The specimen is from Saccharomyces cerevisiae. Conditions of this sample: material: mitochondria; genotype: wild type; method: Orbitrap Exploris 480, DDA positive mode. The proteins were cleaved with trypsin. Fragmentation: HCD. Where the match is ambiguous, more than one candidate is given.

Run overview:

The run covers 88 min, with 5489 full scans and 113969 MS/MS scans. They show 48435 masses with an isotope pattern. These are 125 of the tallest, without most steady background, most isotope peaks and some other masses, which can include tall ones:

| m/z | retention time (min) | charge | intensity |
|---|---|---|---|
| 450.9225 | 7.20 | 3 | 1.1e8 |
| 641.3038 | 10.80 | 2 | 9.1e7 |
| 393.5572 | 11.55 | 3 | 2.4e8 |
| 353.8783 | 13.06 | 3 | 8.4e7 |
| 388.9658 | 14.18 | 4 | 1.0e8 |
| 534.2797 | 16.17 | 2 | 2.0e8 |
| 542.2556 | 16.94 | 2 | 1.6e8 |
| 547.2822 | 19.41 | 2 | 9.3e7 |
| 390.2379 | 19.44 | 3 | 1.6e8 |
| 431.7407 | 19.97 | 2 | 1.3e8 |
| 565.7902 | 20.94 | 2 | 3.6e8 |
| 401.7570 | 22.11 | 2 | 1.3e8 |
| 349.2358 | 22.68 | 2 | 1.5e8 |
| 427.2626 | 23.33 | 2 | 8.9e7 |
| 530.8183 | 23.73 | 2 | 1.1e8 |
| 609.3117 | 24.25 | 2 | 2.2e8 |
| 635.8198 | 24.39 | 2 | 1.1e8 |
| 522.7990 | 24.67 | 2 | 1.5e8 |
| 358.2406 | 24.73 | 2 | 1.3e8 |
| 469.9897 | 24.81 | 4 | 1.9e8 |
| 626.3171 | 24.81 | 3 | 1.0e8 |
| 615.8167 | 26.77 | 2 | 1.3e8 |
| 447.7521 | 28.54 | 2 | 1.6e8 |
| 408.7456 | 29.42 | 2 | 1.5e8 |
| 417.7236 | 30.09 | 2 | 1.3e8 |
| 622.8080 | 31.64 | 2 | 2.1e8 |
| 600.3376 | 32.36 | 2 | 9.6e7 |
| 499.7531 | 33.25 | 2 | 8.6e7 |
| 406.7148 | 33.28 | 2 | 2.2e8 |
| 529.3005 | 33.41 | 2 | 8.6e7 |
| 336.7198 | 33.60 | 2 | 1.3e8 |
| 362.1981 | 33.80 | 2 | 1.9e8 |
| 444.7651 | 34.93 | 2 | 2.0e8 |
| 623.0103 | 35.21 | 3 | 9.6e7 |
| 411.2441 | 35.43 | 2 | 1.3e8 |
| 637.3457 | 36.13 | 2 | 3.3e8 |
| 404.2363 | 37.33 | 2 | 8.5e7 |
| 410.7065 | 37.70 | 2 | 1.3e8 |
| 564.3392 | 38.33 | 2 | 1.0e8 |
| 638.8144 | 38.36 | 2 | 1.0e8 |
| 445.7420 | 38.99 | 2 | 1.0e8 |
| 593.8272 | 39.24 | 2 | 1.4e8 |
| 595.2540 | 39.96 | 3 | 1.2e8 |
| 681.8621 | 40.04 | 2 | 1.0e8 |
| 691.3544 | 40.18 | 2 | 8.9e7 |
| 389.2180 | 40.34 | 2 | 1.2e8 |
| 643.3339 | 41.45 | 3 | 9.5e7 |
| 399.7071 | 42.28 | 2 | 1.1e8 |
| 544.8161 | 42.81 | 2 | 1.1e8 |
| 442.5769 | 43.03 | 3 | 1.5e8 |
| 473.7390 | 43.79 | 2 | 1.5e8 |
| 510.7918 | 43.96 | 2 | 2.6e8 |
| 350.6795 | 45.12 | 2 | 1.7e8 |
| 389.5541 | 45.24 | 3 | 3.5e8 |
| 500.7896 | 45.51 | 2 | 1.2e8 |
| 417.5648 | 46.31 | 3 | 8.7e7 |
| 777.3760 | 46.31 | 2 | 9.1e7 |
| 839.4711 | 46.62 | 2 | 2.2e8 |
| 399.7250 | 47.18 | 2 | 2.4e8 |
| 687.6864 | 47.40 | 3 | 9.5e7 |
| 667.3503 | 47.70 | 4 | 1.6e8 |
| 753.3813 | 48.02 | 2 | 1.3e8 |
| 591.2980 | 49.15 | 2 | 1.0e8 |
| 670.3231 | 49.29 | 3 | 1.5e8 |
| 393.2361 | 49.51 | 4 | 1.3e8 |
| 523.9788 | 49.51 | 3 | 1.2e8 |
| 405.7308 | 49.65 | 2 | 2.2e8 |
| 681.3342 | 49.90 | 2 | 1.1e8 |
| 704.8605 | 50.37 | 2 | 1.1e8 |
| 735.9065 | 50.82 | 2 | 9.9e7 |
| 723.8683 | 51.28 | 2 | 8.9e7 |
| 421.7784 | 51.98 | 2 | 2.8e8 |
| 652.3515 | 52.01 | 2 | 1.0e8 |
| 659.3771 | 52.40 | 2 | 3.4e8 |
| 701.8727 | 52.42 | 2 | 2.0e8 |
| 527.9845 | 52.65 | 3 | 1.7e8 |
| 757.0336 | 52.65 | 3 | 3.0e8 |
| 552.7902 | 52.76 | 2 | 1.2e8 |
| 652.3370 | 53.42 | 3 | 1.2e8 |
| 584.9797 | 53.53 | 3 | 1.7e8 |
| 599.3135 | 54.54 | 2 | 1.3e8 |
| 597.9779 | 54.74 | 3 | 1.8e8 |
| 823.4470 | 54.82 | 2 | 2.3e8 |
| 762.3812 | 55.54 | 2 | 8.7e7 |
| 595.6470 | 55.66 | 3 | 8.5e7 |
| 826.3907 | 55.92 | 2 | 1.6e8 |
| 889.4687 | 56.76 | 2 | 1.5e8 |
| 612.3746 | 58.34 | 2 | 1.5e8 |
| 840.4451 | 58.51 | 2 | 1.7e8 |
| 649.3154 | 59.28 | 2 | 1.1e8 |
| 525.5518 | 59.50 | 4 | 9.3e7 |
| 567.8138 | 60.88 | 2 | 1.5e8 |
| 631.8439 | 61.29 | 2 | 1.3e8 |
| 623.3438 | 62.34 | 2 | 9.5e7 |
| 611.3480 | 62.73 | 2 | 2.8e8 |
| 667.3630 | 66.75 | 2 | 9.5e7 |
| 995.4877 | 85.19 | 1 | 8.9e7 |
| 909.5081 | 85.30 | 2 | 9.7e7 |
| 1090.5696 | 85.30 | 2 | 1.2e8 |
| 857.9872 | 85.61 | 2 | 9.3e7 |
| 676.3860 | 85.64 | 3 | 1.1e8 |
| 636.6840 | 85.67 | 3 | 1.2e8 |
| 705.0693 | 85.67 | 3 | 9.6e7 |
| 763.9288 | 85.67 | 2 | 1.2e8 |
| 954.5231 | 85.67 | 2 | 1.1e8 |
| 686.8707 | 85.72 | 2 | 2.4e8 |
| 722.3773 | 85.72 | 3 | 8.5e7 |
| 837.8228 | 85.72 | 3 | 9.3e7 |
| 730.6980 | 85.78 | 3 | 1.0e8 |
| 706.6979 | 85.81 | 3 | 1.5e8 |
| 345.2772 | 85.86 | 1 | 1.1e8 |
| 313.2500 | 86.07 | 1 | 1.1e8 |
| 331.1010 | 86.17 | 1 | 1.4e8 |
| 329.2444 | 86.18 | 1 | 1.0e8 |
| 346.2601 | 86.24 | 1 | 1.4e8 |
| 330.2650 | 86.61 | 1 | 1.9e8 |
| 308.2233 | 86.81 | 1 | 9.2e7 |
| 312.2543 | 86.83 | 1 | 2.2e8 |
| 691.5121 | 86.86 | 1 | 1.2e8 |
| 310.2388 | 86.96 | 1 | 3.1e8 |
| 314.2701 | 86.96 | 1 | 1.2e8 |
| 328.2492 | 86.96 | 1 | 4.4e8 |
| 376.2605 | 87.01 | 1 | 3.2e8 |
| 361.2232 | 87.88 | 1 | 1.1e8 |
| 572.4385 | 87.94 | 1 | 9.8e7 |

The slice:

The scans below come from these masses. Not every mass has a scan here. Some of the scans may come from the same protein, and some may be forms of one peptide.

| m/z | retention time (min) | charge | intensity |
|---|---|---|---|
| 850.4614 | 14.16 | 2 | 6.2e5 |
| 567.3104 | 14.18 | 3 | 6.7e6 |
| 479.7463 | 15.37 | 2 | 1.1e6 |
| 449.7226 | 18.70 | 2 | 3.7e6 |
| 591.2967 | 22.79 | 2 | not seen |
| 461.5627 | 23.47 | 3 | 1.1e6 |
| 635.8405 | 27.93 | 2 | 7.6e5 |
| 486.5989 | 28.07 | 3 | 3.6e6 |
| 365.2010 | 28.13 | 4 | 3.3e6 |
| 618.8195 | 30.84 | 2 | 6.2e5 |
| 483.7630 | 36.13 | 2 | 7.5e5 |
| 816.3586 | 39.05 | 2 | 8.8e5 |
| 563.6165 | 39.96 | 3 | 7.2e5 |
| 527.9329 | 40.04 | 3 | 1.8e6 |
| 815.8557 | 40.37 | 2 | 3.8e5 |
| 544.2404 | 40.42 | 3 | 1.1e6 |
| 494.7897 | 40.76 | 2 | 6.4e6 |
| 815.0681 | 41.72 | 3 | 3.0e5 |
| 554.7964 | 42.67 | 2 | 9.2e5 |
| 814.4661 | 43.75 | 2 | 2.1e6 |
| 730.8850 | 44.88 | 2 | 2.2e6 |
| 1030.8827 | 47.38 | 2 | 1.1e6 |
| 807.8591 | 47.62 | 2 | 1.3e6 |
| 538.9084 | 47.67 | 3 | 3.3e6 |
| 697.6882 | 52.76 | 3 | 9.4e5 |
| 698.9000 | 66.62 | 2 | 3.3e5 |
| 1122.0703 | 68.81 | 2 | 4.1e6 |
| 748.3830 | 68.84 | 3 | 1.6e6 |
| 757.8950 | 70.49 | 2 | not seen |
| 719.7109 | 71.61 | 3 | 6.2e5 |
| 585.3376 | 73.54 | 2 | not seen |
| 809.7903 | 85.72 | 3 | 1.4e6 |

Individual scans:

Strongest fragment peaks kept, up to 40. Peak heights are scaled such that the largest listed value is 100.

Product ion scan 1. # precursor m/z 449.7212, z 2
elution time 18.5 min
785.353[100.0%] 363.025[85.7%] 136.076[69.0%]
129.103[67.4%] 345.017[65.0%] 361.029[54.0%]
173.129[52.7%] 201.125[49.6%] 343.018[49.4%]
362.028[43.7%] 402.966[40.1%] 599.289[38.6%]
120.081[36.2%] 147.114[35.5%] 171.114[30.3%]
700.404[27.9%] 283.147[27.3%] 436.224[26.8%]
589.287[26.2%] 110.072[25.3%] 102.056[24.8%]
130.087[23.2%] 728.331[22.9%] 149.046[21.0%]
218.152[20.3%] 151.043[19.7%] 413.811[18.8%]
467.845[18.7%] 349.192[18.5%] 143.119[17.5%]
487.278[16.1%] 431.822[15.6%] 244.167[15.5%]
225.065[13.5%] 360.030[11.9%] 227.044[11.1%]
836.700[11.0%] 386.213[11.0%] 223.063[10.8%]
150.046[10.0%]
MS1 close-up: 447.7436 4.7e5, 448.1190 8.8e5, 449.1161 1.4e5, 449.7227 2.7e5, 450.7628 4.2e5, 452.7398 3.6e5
Fragment ions: 102.056 Imm-E, 129.103 y1-H2O, 130.087 y1-NH3, 136.076 Imm-Y, 143.119 a2, 147.114 y1, 171.114 b2, 201.125 y2-NH3, 218.152 y2, 349.192 y3, 436.224 y4, 599.289 y5, 728.331 y6, 785.353 y7
Rank 1: LGEYSMAK, firm
Protein: Mitochondrial fission 1 protein (FIS1, P40515)

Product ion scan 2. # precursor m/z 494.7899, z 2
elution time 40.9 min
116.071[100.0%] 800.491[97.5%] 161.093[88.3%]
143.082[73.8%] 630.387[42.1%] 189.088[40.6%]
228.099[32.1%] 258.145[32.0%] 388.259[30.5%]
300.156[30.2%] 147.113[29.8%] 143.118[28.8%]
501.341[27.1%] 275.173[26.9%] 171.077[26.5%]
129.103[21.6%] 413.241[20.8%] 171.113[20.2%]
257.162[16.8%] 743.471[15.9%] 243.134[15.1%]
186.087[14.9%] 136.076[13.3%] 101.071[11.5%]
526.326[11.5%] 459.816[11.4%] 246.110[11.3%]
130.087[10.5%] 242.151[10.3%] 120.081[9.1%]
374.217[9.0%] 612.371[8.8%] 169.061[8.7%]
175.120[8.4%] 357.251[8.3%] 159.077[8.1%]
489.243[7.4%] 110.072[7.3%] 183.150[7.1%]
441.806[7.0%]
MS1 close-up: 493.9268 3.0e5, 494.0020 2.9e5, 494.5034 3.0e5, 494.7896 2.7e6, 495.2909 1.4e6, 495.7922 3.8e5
Fragment ions: 101.071 Imm-Q, 129.103 y1-H2O, 130.087 y1-NH3, 143.118 int GL-CO, 147.113 y1, 159.077 int TG, 161.093 a2, 171.077 b2-H2O, 171.113 int GL, 189.088 b2, 228.099 b3-H2O, 242.151 int LQ, 243.134 int LE, 246.110 b3, 257.162 y2-H2O, 258.145 y2-NH3, 275.173 y2, 300.156 int GLE, 388.259 y3, 413.241 int GLEL, 501.341 y4, 612.371 y5-H2O, 630.387 y5, 743.471 y6, 800.491 y7
Rank 1: STGLELLQK, firm
Protein: Mitochondrial nuclease (NUC1, P08466)

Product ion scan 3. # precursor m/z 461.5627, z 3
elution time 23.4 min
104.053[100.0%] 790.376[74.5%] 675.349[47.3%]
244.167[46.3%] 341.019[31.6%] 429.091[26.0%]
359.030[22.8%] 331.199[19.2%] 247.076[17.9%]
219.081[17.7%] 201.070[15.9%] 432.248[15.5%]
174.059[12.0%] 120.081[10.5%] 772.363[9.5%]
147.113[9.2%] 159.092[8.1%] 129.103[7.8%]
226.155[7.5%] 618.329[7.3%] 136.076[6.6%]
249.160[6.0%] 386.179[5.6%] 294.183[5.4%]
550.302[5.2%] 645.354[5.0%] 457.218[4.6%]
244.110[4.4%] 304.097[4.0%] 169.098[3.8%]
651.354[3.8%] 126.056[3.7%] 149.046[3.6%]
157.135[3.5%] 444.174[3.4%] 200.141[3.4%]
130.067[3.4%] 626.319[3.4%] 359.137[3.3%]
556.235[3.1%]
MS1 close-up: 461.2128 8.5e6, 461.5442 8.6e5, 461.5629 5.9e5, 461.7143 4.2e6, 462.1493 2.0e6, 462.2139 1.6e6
Fragment ions: 120.081 Imm-F, 386.179 b3, 457.218 b4, 550.302 y4, 651.354 y5
Rank 1: RDNASSTTDIFR, fair
Protein: Altered inheritance of mitochondria protein 23, mitochondrial (AIM23, P47015), if the peptide is right

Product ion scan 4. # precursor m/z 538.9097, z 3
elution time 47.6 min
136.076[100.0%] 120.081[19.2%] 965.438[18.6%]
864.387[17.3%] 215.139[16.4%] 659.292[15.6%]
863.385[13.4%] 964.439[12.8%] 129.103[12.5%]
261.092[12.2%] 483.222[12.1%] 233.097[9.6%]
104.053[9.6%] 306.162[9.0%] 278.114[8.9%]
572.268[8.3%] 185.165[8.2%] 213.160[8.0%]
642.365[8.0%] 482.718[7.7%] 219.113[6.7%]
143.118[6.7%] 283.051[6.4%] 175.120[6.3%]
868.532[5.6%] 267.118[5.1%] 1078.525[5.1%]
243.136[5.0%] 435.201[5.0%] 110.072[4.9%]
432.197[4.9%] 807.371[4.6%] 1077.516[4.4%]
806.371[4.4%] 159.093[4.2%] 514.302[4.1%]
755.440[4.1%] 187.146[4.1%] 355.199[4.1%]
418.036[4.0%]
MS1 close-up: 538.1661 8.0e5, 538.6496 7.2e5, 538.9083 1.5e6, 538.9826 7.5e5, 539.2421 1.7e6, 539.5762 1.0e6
Fragment ions: 104.053 Imm-M, 110.072 Imm-H, 120.081 Imm-F, 136.076 Imm-Y, 175.120 y1, 187.146 int LT-CO, 215.139 int LT, 233.097 int ME-CO, 243.136 int EL, 261.092 int ME, 278.114 b3, 306.162 y2, 432.197 y7++, 435.201 y3, 482.718 y8++, 572.268 y4, 659.292 y5, 806.371 y6, 807.371 y6 M+1, 863.385 y7, 964.439 y8, 1077.516 y9, 1078.525 y9 M+1
Rank 1: GGYMELTGFSHEMR, firm
Protein: Alanine aminotransferase, mitochondrial (ALT1, P52893)

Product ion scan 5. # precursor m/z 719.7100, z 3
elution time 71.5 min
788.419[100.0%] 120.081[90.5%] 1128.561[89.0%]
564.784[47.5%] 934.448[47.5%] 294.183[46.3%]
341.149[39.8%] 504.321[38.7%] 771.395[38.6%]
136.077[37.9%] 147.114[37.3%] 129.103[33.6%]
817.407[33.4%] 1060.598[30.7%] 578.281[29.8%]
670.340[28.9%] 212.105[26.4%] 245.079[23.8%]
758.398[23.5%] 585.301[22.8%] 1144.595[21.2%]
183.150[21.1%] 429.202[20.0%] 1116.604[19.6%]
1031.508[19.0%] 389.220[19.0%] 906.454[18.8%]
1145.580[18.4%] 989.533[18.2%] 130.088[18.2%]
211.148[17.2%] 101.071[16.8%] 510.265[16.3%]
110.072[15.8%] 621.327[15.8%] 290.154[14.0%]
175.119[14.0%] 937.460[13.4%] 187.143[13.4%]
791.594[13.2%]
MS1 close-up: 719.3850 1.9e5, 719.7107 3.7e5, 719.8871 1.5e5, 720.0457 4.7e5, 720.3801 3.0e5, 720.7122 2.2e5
Fragment ions: 120.081 Imm-F, 129.103 y1-H2O, 130.088 y1-NH3, 147.114 y1, 183.150 int LP-CO, 211.148 int LP, 212.105 int PN, 245.079 b2, 290.154 int AAF, 341.149 int PNE, 389.220 int VAAF, 429.202 b4, 510.265 b5-H2O, 564.784 y10++, 578.281 y5, 621.327 y11++, 670.340 b7, 771.395 y7-NH3, 788.419 y7, 817.407 b8, 1031.508 y9, 1128.561 y10
Rank 1: EDIAVAAFVLPNEPISNETK, firm
Protein: Mitochondrial nuclease (NUC1, P08466)

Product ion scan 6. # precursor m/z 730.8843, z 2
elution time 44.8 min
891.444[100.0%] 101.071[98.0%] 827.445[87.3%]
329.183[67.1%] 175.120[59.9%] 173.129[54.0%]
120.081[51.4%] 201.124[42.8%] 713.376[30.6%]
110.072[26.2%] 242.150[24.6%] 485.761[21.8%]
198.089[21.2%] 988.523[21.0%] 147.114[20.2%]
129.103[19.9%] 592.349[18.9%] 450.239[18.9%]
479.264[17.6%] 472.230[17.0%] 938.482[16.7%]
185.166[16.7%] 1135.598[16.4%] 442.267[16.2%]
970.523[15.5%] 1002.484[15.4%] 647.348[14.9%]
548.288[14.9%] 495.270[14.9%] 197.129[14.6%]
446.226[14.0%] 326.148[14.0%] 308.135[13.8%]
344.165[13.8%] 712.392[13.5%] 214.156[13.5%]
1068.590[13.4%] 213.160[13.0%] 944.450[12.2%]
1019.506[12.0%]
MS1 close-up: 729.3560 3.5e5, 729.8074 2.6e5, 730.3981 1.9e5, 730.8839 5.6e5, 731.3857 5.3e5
Fragment ions: 101.071 Imm-Q, 129.103 y1-H2O, 147.114 y1, 173.129 a2, 201.124 b2, 329.183 b3, 344.165 int PM(+15.99)V, 442.267 b4, 446.226 y7++, 548.288 y4, 647.348 y5, 827.445 y7-CH4SO, 891.444 y7, 1002.484 y8-NH3, 1019.506 y8, 1068.590 y9-CH4SO
Rank 1: SLQLQPM(+15.99)VQSWK, firm
Protein: MIOREX complex component 9 (MRX9, Q07349)

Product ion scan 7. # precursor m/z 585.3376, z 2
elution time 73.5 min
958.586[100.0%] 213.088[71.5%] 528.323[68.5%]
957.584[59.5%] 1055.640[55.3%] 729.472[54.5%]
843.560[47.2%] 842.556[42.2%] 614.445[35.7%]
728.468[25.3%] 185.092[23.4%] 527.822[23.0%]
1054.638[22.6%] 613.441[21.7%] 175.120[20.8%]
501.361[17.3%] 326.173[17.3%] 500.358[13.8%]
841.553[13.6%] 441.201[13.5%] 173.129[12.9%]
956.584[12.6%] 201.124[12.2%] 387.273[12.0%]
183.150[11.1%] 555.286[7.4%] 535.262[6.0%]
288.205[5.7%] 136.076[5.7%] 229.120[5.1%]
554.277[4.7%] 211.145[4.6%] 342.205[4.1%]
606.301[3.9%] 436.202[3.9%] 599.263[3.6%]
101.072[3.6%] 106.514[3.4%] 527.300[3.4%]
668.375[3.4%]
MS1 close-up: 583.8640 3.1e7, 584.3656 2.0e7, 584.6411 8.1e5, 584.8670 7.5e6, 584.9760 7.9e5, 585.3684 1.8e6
Fragment ions: 101.072 Imm-Q, 175.120 y1, 185.092 a2, 213.088 b2, 441.201 b4, 728.468 y5, 729.472 y5 M+1, 956.584 y7, 957.584 y7 M+1
Rank 1: DPEVIRQRR via the M+1 peak, good
Protein: Regulator of drug sensitivity 1 (RDS1, P25611)

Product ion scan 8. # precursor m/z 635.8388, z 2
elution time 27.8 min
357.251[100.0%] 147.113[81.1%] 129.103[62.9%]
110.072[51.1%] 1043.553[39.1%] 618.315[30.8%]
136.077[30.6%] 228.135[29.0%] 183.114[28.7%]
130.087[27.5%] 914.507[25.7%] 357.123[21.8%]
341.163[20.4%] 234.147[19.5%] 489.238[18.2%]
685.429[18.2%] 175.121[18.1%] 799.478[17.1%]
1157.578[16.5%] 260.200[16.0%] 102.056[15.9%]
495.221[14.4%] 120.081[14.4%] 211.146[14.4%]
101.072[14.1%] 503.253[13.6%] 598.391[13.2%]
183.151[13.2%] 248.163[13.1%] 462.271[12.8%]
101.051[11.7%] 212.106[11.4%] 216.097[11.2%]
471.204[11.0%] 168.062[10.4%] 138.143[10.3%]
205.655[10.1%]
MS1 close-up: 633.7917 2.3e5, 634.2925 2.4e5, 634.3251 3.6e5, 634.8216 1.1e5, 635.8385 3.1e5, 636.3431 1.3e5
Fragment ions: 101.072 Imm-Q, 102.056 Imm-E, 129.103 y1-H2O, 130.087 y1-NH3, 147.113 y1, 183.151 int PL-CO, 211.146 int PL, 228.135 b2, 260.200 y2, 357.251 y3, 598.391 y5, 685.429 y6, 799.478 y7, 914.507 y8, 1043.553 y9, 1157.578 y10
Rank 1: LNEDNSLQPLK, firm
Protein: Probable NADPH:adrenodoxin oxidoreductase, mitochondrial (ARH1, P48360)

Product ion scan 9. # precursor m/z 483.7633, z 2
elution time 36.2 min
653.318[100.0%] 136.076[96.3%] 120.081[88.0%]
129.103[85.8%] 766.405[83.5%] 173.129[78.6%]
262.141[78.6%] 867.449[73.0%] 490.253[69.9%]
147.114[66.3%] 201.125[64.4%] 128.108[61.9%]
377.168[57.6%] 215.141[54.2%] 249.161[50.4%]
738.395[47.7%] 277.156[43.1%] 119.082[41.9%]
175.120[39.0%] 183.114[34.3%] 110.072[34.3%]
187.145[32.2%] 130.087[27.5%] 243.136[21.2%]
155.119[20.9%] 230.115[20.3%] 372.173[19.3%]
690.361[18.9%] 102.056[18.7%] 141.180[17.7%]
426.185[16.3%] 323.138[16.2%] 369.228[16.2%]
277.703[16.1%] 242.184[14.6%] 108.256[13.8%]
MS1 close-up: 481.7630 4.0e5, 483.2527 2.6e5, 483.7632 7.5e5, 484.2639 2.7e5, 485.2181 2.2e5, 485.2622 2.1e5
Fragment ions: 129.103 y1-H2O, 130.087 y1-NH3, 136.076 Imm-Y, 147.114 y1, 173.129 a2, 183.114 b2-H2O, 187.145 int TL-CO, 201.125 b2, 215.141 int TL, 249.161 int LY-CO, 262.141 y2, 277.156 int LY, 377.168 y3, 490.253 y4, 653.318 y5, 766.405 y6, 867.449 y7
Rank 1: VTLYLDDK, firm
Protein: Altered inheritance of mitochondria protein 23, mitochondrial (AIM23, P47015)

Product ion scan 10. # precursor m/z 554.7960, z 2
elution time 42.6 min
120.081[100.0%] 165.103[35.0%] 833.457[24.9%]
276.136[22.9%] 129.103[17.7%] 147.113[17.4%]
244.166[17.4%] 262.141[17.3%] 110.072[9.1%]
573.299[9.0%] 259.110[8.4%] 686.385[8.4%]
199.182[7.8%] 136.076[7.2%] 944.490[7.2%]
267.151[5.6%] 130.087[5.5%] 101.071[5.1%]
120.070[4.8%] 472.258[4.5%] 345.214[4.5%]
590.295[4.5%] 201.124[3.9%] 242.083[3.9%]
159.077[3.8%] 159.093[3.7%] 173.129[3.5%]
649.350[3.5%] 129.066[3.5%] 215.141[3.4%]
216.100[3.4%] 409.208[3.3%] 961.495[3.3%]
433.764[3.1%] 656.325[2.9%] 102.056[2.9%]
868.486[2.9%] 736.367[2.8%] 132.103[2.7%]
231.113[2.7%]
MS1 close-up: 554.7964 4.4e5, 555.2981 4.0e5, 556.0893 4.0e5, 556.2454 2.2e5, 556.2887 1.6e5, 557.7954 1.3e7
Fragment ions: 101.071 Imm-Q, 120.081 Imm-F, 129.103 y1-H2O, 130.087 y1-NH3, 147.113 y1, 216.100 int NT, 244.166 y2, 259.110 b2-NH3, 276.136 b2, 345.214 y3, 472.258 y8-H2O++, 573.299 y5, 686.385 y6, 833.457 y7, 944.490 y8-NH3
Rank 1: FQFLNNTPK, firm
Protein: Mitochondrial MYO2 receptor-related protein 1 (MMR1, Q06324)

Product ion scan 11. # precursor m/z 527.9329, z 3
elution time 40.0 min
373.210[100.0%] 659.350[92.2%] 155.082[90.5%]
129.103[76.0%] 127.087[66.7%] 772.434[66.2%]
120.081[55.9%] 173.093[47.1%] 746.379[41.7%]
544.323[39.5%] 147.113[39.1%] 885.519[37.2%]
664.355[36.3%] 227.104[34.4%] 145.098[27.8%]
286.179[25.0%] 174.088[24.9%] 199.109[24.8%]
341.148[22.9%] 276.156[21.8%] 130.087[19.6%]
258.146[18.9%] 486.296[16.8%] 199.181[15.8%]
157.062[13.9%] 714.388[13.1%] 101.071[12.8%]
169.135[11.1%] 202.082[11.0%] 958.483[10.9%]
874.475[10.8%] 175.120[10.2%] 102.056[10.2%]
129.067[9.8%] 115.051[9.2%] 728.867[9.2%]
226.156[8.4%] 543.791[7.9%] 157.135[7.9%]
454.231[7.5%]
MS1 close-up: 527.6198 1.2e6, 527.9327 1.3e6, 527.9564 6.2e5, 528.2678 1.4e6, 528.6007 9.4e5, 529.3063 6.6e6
Fragment ions: 102.056 Imm-E, 120.081 Imm-F, 129.103 y1-H2O, 130.087 y1-NH3, 147.113 y1, 174.088 a2, 202.082 b2, 258.146 y2-H2O, 276.156 y2, 373.210 y3, 486.296 y4, 543.791 y9++, 958.483 y8
Rank 1: NSFFKEDEVIPEK, firm
Protein: Mitochondrial nuclease (NUC1, P08466)

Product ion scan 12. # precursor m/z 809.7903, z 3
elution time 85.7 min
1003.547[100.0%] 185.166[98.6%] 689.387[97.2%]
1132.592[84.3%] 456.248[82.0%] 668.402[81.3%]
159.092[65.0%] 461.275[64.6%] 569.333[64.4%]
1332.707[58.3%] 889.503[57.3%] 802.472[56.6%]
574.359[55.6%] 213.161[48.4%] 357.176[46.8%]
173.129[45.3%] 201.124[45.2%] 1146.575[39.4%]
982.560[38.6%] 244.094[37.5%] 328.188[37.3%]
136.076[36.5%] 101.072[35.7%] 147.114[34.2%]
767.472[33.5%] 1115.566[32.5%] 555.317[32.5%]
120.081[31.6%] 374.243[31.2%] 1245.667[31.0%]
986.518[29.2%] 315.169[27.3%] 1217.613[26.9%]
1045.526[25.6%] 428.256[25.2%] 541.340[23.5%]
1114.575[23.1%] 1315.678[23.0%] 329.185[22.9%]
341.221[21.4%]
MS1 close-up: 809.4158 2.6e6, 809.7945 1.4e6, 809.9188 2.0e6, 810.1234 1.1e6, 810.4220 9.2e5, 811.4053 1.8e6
Fragment ions: 101.072 Imm-Q, 147.114 y1, 173.129 int LS-CO, 185.166 a2, 201.124 int LS, 213.161 b2, 244.094 int QD, 315.169 int NSI, 328.188 int DLV, 329.185 int SGAL, 341.221 b3, 374.243 y3, 428.256 a4, 456.248 b4, 461.275 y4, 541.340 a5, 569.333 b5, 574.359 y5, 668.402 b6, 689.387 y6, 767.472 b7, 802.472 y7, 889.503 y8, 982.560 b10, 986.518 y9-NH3, 1003.547 y9, 1114.575 y10-H2O, 1115.566 y10-NH3, 1132.592 y10, 1245.667 y11, 1315.678 y12-NH3, 1332.707 y12
Rank 1: VIQDLVVSGALSLENSIDLSNIK, firm
Protein: Probable NADPH:adrenodoxin oxidoreductase, mitochondrial (ARH1, P48360)

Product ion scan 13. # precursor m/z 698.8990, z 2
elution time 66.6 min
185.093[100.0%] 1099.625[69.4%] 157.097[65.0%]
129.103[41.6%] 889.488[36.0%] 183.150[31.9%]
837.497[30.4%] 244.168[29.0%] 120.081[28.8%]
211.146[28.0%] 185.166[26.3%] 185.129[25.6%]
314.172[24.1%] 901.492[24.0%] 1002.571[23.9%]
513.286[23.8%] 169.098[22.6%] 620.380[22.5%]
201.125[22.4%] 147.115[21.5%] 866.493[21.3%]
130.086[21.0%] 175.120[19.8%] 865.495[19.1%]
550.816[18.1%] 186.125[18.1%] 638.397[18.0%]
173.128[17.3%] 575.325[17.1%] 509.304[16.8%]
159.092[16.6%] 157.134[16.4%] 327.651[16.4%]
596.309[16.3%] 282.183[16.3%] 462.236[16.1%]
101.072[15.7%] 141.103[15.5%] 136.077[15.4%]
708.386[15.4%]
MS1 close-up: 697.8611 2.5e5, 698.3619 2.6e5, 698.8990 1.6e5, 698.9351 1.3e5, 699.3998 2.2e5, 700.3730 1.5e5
Fragment ions: 129.103 y1-H2O, 130.086 y1-NH3, 147.115 y1, 157.097 a2, 159.092 Imm-W, 185.093 b2, 462.236 y3, 575.325 y4, 638.397 int PLNVTI, 889.488 y7, 1002.571 y8, 1099.625 y9
Rank 1: SPIPLNVTIWEK, firm
Protein: Probable NADPH:adrenodoxin oxidoreductase, mitochondrial (ARH1, P48360)

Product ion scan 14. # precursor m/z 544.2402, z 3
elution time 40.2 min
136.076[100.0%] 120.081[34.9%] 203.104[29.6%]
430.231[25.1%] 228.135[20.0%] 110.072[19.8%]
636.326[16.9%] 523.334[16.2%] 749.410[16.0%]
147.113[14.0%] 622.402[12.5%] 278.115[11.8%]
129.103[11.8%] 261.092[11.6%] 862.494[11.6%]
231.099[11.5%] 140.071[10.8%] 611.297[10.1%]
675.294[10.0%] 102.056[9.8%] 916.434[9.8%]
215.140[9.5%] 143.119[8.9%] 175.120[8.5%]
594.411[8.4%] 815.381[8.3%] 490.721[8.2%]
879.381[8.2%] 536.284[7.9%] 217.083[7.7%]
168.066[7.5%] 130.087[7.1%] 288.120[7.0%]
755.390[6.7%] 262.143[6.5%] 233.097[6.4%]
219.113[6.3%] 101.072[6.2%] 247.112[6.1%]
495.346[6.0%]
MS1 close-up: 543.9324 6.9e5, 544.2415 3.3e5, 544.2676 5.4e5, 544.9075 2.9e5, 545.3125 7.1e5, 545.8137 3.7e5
Against scan 4, this peptide measures about 15.99 Da heavier. The peaks in common include that scan's b3 and y1. Shifted by that mass, divided by the ion's charge: scan 4's y5 to 675.294, y7 to 879.381, y8++ to 490.721.
Fragment ions: 102.056 Imm-E, 110.072 Imm-H, 120.081 Imm-F, 136.076 Imm-Y, 175.120 y1, 278.115 b3, 490.721 y8++, 611.297 y5-CH4SO, 675.294 y5, 815.381 y7-CH4SO, 879.381 y7, 916.434 y8-CH4SO
Rank 1: GGYMELTGFSHEM(+15.99)R, good
Protein: Alanine aminotransferase, mitochondrial (ALT1, P52893)

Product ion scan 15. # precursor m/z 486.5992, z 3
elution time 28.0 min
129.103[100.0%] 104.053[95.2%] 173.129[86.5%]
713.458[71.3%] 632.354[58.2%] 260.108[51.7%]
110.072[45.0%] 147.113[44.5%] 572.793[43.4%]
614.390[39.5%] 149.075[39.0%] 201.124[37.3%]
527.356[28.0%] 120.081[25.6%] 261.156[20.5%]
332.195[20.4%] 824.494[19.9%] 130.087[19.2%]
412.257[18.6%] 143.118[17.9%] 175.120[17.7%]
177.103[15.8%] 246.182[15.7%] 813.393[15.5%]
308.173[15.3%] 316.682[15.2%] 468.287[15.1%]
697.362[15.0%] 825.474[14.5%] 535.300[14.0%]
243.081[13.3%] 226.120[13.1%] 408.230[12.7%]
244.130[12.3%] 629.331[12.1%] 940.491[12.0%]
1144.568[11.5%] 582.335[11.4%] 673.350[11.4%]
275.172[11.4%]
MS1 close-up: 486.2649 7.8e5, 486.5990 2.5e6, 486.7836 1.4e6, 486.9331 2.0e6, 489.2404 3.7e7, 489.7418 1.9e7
Fragment ions: 110.072 Imm-H, 120.081 Imm-F, 129.103 y1-H2O, 130.087 y1-NH3, 147.113 y1, 173.129 a2, 201.124 b2, 244.130 y2-NH3, 261.156 y2, 332.195 y3, 572.793 y10++, 582.335 y5, 629.331 y11++, 697.362 y6, 825.474 y7, 940.491 y8, 1144.568 y10
Rank 1: LSIGFDKDHIANK, firm
Protein: Probable NADPH:adrenodoxin oxidoreductase, mitochondrial (ARH1, P48360)

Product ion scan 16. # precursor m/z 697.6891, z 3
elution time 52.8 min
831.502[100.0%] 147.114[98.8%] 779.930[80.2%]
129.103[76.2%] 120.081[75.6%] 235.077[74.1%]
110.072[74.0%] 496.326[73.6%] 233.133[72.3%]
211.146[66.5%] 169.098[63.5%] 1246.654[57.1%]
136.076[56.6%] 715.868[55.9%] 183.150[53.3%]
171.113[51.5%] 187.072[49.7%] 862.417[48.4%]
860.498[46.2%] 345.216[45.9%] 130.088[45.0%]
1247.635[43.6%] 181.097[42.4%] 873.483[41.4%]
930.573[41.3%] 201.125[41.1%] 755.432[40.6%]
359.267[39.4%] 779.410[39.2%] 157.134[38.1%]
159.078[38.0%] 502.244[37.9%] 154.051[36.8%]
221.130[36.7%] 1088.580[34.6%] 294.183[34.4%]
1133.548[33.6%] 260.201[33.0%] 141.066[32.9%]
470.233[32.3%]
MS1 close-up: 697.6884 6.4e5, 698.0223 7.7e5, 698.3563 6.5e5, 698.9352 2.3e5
Fragment ions: 110.072 Imm-H, 129.103 y1-H2O, 130.088 y1-NH3, 136.076 Imm-Y, 147.114 y1, 159.078 a2, 187.072 b2, 260.201 y2, 359.267 y3, 496.326 y4, 873.483 y7, 1088.580 y9, 1246.654 y11
Rank 1: GESM(+15.99)LPTLSATNDYVHVLK, firm
Protein: Mitochondrial inner membrane protease subunit 1 (IMP1, P28627)

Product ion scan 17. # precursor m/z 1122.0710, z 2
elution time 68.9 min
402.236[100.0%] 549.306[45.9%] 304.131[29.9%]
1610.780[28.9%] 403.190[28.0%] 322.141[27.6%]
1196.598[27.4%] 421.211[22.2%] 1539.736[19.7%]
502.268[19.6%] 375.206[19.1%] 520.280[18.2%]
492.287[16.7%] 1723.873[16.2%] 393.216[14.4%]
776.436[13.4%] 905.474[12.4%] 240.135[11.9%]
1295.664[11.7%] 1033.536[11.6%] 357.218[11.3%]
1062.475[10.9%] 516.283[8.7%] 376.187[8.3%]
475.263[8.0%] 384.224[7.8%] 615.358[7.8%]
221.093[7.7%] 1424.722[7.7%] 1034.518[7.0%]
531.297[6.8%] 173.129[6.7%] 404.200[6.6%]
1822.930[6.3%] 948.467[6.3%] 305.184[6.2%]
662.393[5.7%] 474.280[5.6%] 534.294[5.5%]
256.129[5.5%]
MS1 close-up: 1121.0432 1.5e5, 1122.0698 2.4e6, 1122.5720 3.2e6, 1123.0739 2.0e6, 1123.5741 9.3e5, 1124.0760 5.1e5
Fragment ions: 221.093 b2, 256.129 int PGT, 304.131 b3-H2O, 305.184 y3, 322.141 b3, 357.218 int GTVV, 375.206 int NIF, 384.224 y4-H2O, 393.216 a4, 402.236 y4, 421.211 b4, 492.287 a5, 502.268 b5-H2O, 520.280 b5, 531.297 y5-H2O, 549.306 y5, 615.358 b6-H2O, 662.393 y6, 776.436 y7, 905.474 y8, 948.467 b9, 1033.536 y9, 1196.598 y10, 1295.664 y11, 1424.722 y12, 1539.736 y13, 1610.780 y14, 1723.873 y15, 1822.930 y16
Rank 1: YGTVVIADEVYQENIFPGTK, firm
Protein: Alanine aminotransferase, mitochondrial (ALT1, P52893)

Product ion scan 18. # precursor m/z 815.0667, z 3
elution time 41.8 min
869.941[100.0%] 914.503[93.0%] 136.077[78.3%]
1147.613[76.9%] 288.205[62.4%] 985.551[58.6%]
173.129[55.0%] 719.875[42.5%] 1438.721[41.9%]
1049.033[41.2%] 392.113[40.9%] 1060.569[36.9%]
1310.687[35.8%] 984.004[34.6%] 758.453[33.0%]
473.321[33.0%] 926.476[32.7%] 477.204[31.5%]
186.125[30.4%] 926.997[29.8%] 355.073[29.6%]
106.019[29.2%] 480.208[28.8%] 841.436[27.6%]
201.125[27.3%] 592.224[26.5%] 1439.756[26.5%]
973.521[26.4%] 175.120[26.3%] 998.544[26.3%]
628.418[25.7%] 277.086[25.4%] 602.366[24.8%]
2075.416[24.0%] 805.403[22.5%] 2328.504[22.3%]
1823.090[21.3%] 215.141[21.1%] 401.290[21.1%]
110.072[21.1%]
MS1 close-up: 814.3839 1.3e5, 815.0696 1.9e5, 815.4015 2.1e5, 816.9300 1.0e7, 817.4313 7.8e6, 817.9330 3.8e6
Fragment ions: 136.077 Imm-Y, 173.129 a2, 201.125 b2, 277.086 int M(+15.99)E, 392.113 int M(+15.99)ED, 473.321 y4, 477.204 b4, 592.224 b5, 602.366 y5, 719.875 y14++, 758.453 y7, 841.436 y17++, 869.941 y18++, 926.476 y19++, 984.004 y20++, 1060.569 y10, 1147.613 y11, 1310.687 y12, 1438.721 y14
Rank 1: SLM(+15.99)EDIGGSVGAYSSSQGVEGIRK, firm
Protein: Alanine aminotransferase, mitochondrial (ALT1, P52893)

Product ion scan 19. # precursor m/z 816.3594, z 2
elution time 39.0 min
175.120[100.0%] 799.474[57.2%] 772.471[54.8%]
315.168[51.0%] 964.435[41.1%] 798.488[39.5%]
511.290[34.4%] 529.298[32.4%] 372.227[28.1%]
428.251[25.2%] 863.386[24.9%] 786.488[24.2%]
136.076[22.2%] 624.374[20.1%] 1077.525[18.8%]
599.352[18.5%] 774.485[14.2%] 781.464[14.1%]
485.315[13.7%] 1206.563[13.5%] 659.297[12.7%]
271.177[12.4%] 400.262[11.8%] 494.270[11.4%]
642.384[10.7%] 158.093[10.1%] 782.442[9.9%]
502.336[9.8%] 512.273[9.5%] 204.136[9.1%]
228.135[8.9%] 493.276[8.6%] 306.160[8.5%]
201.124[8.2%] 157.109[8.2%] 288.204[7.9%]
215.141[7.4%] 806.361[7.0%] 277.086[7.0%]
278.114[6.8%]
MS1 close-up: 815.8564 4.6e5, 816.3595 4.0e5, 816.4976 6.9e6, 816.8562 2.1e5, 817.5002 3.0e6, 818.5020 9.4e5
Fragment ions: 136.076 Imm-Y, 157.109 y1-H2O, 158.093 y1-NH3, 175.120 y1, 278.114 b3, 306.160 y2, 659.297 y5, 806.361 y6, 863.386 y7, 964.435 y8, 1077.525 y9, 1206.563 y10
Rank 1: GGYM(+15.99)ELTGFSHEMR via the M+1 peak, firm
Protein: Alanine aminotransferase, mitochondrial (ALT1, P52893)

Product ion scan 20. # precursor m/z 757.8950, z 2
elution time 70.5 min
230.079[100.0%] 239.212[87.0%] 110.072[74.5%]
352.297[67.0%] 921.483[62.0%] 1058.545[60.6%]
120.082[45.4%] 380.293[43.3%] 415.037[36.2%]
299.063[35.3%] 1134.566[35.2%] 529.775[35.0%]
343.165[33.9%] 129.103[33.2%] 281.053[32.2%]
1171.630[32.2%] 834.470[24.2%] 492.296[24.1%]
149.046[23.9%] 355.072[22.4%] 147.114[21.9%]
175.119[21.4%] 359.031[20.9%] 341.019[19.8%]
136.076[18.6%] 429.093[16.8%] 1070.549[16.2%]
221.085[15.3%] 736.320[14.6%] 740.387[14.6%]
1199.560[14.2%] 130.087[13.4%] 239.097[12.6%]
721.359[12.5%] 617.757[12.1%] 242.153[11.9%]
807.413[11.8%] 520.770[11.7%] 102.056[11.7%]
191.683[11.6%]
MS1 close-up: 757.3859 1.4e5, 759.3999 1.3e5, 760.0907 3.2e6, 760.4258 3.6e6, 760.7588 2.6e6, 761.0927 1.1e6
Fragment ions: 110.072 Imm-H, 120.082 Imm-F, 175.119 y1, 230.079 b2, 343.165 b3, 492.296 y4, 520.770 y9-H2O++, 529.775 y9++, 921.483 y8, 1058.545 y9, 1171.630 y10
Rank 1: DNILHSLNDFIGR via the M+1 peak, firm
Protein: Maintenance of mitochondrial morphology protein 1 (MMM1, P41800)

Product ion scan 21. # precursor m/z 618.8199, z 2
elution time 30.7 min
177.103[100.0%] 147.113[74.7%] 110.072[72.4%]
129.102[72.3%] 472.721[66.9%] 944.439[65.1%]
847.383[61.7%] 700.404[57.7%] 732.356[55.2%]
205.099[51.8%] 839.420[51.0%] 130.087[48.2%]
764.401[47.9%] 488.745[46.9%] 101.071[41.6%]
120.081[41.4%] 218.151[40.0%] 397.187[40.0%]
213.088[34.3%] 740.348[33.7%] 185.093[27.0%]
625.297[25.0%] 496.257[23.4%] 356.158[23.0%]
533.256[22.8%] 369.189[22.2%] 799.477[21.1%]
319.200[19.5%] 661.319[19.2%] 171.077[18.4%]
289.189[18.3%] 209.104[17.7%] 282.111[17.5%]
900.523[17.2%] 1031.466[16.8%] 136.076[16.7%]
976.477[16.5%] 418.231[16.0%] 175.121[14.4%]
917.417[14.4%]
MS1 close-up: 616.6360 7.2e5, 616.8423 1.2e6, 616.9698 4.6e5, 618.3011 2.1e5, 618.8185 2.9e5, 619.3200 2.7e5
Fragment ions: 101.071 Imm-Q, 175.121 y1, 356.158 b4-H2O, 700.404 y6-CH4SO, 764.401 y6
Rank 1: GSQTVSLEIM(+15.99)R, tentative
Protein: Mitochondrial RNA-splicing protein MRS3 (MRS3, P10566), if the peptide is right

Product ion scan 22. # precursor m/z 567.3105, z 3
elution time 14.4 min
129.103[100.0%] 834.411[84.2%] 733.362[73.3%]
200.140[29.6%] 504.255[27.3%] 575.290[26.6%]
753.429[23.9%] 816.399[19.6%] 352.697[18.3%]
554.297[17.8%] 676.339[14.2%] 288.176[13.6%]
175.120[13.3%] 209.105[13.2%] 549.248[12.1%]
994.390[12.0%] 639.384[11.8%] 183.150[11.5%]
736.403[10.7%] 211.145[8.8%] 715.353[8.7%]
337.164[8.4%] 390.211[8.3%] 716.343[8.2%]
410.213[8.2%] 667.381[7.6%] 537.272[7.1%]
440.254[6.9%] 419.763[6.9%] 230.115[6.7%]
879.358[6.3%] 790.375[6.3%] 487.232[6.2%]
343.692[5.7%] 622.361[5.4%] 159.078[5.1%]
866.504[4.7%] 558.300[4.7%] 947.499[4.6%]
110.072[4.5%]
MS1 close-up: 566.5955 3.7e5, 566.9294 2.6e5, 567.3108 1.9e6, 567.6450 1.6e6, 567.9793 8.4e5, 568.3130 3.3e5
Fragment ions: 159.078 int TG, 175.120 y1, 183.150 int PL-CO, 200.140 b2, 211.145 int PL, 230.115 int TQ, 390.211 y3, 440.254 int PLTQ, 487.232 y4-NH3, 504.255 y4, 554.297 int PLTQN, 575.290 y5, 622.361 b6-NH3, 639.384 b6, 667.381 int PLTQNI, 676.339 y6, 715.353 y7-H2O, 716.343 y7-NH3, 733.362 y7, 736.403 b7-NH3, 753.429 b7, 816.399 y8-H2O, 834.411 y8, 947.499 y9
Rank 1: AKPLTQNITGTANTNR, firm
Protein: Large ribosomal subunit protein uL14m (MRPL38, P35996)

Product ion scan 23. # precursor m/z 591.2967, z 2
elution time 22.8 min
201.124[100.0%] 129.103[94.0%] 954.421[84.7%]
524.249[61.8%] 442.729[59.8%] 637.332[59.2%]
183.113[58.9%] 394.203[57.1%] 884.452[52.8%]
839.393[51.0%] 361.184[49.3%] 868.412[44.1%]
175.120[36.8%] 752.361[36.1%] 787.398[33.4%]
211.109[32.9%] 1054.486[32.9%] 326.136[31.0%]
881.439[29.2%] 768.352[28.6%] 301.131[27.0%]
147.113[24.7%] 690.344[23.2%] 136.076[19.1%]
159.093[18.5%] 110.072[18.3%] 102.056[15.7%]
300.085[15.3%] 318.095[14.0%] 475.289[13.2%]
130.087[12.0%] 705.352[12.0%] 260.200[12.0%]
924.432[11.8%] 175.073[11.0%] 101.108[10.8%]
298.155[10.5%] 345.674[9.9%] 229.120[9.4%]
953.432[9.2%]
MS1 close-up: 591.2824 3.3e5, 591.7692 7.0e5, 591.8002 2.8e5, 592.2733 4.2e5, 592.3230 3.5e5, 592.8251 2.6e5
Fragment ions: nothing assigned
Rank 1: no peptide assigned

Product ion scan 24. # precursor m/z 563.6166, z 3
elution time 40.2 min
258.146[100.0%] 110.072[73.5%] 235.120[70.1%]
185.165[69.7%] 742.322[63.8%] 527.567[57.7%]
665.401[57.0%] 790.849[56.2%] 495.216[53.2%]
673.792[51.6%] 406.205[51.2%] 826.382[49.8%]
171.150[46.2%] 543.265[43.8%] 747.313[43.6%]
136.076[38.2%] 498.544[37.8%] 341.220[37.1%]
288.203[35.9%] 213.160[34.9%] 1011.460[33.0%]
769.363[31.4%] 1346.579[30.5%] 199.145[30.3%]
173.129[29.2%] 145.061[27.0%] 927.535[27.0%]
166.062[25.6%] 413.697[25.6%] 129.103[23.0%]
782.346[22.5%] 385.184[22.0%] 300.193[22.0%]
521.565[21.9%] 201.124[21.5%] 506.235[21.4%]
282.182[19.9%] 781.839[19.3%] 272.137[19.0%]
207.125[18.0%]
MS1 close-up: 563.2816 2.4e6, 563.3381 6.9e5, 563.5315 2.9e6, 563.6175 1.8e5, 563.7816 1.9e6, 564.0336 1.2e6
Fragment ions: nothing assigned
Rank 1: none found
Part of the spectrum fits: SGLVLSLPHGYDGQGPEHSSGR/4 at m/z 563.28, with 145.061 b2, 258.146 b3, 406.205 y4, 543.265 y5, 769.363 y7, 826.382 y8, 1011.460 y10, 1346.579 y13

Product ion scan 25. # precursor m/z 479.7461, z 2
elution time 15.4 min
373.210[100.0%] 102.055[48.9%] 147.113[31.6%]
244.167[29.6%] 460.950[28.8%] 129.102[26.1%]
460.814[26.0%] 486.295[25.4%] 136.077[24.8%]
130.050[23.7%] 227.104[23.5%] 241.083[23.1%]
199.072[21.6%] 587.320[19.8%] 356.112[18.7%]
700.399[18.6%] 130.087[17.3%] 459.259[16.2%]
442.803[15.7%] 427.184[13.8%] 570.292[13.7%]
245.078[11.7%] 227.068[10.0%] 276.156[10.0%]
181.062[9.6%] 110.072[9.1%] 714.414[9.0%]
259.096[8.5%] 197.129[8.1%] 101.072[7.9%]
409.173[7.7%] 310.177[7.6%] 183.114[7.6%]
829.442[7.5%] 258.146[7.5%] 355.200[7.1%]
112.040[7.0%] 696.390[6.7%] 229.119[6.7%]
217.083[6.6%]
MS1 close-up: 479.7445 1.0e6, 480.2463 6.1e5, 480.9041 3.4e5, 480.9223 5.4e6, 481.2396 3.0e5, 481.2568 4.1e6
Compared with scan 11, this peptide measures about 623.30 Da lighter. Recurring here: scan 11's y1, y2, y3 and y4.
Fragment ions: 102.055 a1, 129.102 y1-H2O, 130.087 y1-NH3, 147.113 y1, 217.083 a2, 227.068 b2-H2O, 227.104 int PE, 229.119 int EV, 245.078 b2, 258.146 y2-H2O, 276.156 y2, 355.200 y3-H2O, 356.112 b3-H2O, 373.210 y3, 486.295 y4, 696.390 y6-H2O, 714.414 y6, 829.442 y7
Rank 1: EDEVIPEK, good
Protein: Mitochondrial nuclease (NUC1, P08466)

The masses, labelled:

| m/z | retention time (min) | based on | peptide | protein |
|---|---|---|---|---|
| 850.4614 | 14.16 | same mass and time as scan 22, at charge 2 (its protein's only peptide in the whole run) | AKPLTQNITGTANTNR | MRPL38 (rests on one peptide) |
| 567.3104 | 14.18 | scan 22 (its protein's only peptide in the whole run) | AKPLTQNITGTANTNR | MRPL38 (rests on one peptide) |
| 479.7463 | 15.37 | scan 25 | EDEVIPEK | NUC1 |
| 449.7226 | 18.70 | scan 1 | LGEYSMAK | FIS1 |
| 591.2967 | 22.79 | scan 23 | unknown | - |
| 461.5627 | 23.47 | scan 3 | RDNASSTTDIFR (uncertain) | AIM23, if the peptide is right |
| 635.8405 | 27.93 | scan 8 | LNEDNSLQPLK | ARH1 |
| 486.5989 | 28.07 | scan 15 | LSIGFDKDHIANK | ARH1 |
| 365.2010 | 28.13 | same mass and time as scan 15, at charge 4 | LSIGFDKDHIANK | ARH1 |
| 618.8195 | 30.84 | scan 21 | GSQTVSLEIM(+15.99)R (uncertain) | MRS3, if the peptide is right |
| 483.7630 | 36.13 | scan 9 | VTLYLDDK | AIM23 |
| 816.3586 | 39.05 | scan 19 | GGYM(+15.99)ELTGFSHEMR via the M+1 peak | ALT1 |
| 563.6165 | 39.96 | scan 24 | unknown | - |
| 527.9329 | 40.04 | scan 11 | NSFFKEDEVIPEK | NUC1 |
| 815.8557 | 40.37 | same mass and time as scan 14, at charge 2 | GGYMELTGFSHEM(+15.99)R | ALT1 |
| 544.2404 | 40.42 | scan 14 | GGYMELTGFSHEM(+15.99)R | ALT1 |
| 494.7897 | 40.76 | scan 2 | STGLELLQK | NUC1 |
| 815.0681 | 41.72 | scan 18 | SLM(+15.99)EDIGGSVGAYSSSQGVEGIRK | ALT1 |
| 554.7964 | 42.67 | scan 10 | FQFLNNTPK | MMR1 |
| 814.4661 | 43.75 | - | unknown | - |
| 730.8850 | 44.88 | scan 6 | SLQLQPM(+15.99)VQSWK | MRX9 |
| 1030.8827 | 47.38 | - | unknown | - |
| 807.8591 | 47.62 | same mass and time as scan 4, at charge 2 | GGYMELTGFSHEMR | ALT1 |
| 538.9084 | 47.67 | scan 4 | GGYMELTGFSHEMR | ALT1 |
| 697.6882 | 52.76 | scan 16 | GESM(+15.99)LPTLSATNDYVHVLK | IMP1 |
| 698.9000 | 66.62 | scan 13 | SPIPLNVTIWEK | ARH1 |
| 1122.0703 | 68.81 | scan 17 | YGTVVIADEVYQENIFPGTK | ALT1 |
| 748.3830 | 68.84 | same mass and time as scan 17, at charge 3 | YGTVVIADEVYQENIFPGTK | ALT1 |
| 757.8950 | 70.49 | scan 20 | DNILHSLNDFIGR via the M+1 peak | MMM1 |
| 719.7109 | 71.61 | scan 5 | EDIAVAAFVLPNEPISNETK | NUC1 |
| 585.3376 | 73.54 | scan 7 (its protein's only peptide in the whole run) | DPEVIRQRR via the M+1 peak | RDS1 (rests on one peptide) |
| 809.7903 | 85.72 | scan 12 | VIQDLVVSGALSLENSIDLSNIK | ARH1 |

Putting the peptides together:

- Scans 2, 5, 11 and 25: 4 peptides of Mitochondrial nuclease (NUC1, P08466). These scans cover residues 109-121, 245-264 and 278-286 of its 329 residues.
- Scans 4, 14, 17, 18 and 19: 3 peptides of Alanine aminotransferase, mitochondrial (ALT1, P52893). These scans cover residues 209-232, 361-380 and 422-435 of its 592 residues.
- Scans 8, 12, 13 and 15: 4 peptides of Probable NADPH:adrenodoxin oxidoreductase, mitochondrial (ARH1, P48360). These scans cover residues 38-49, 335-345, 375-387 and 430-452 of its 493 residues.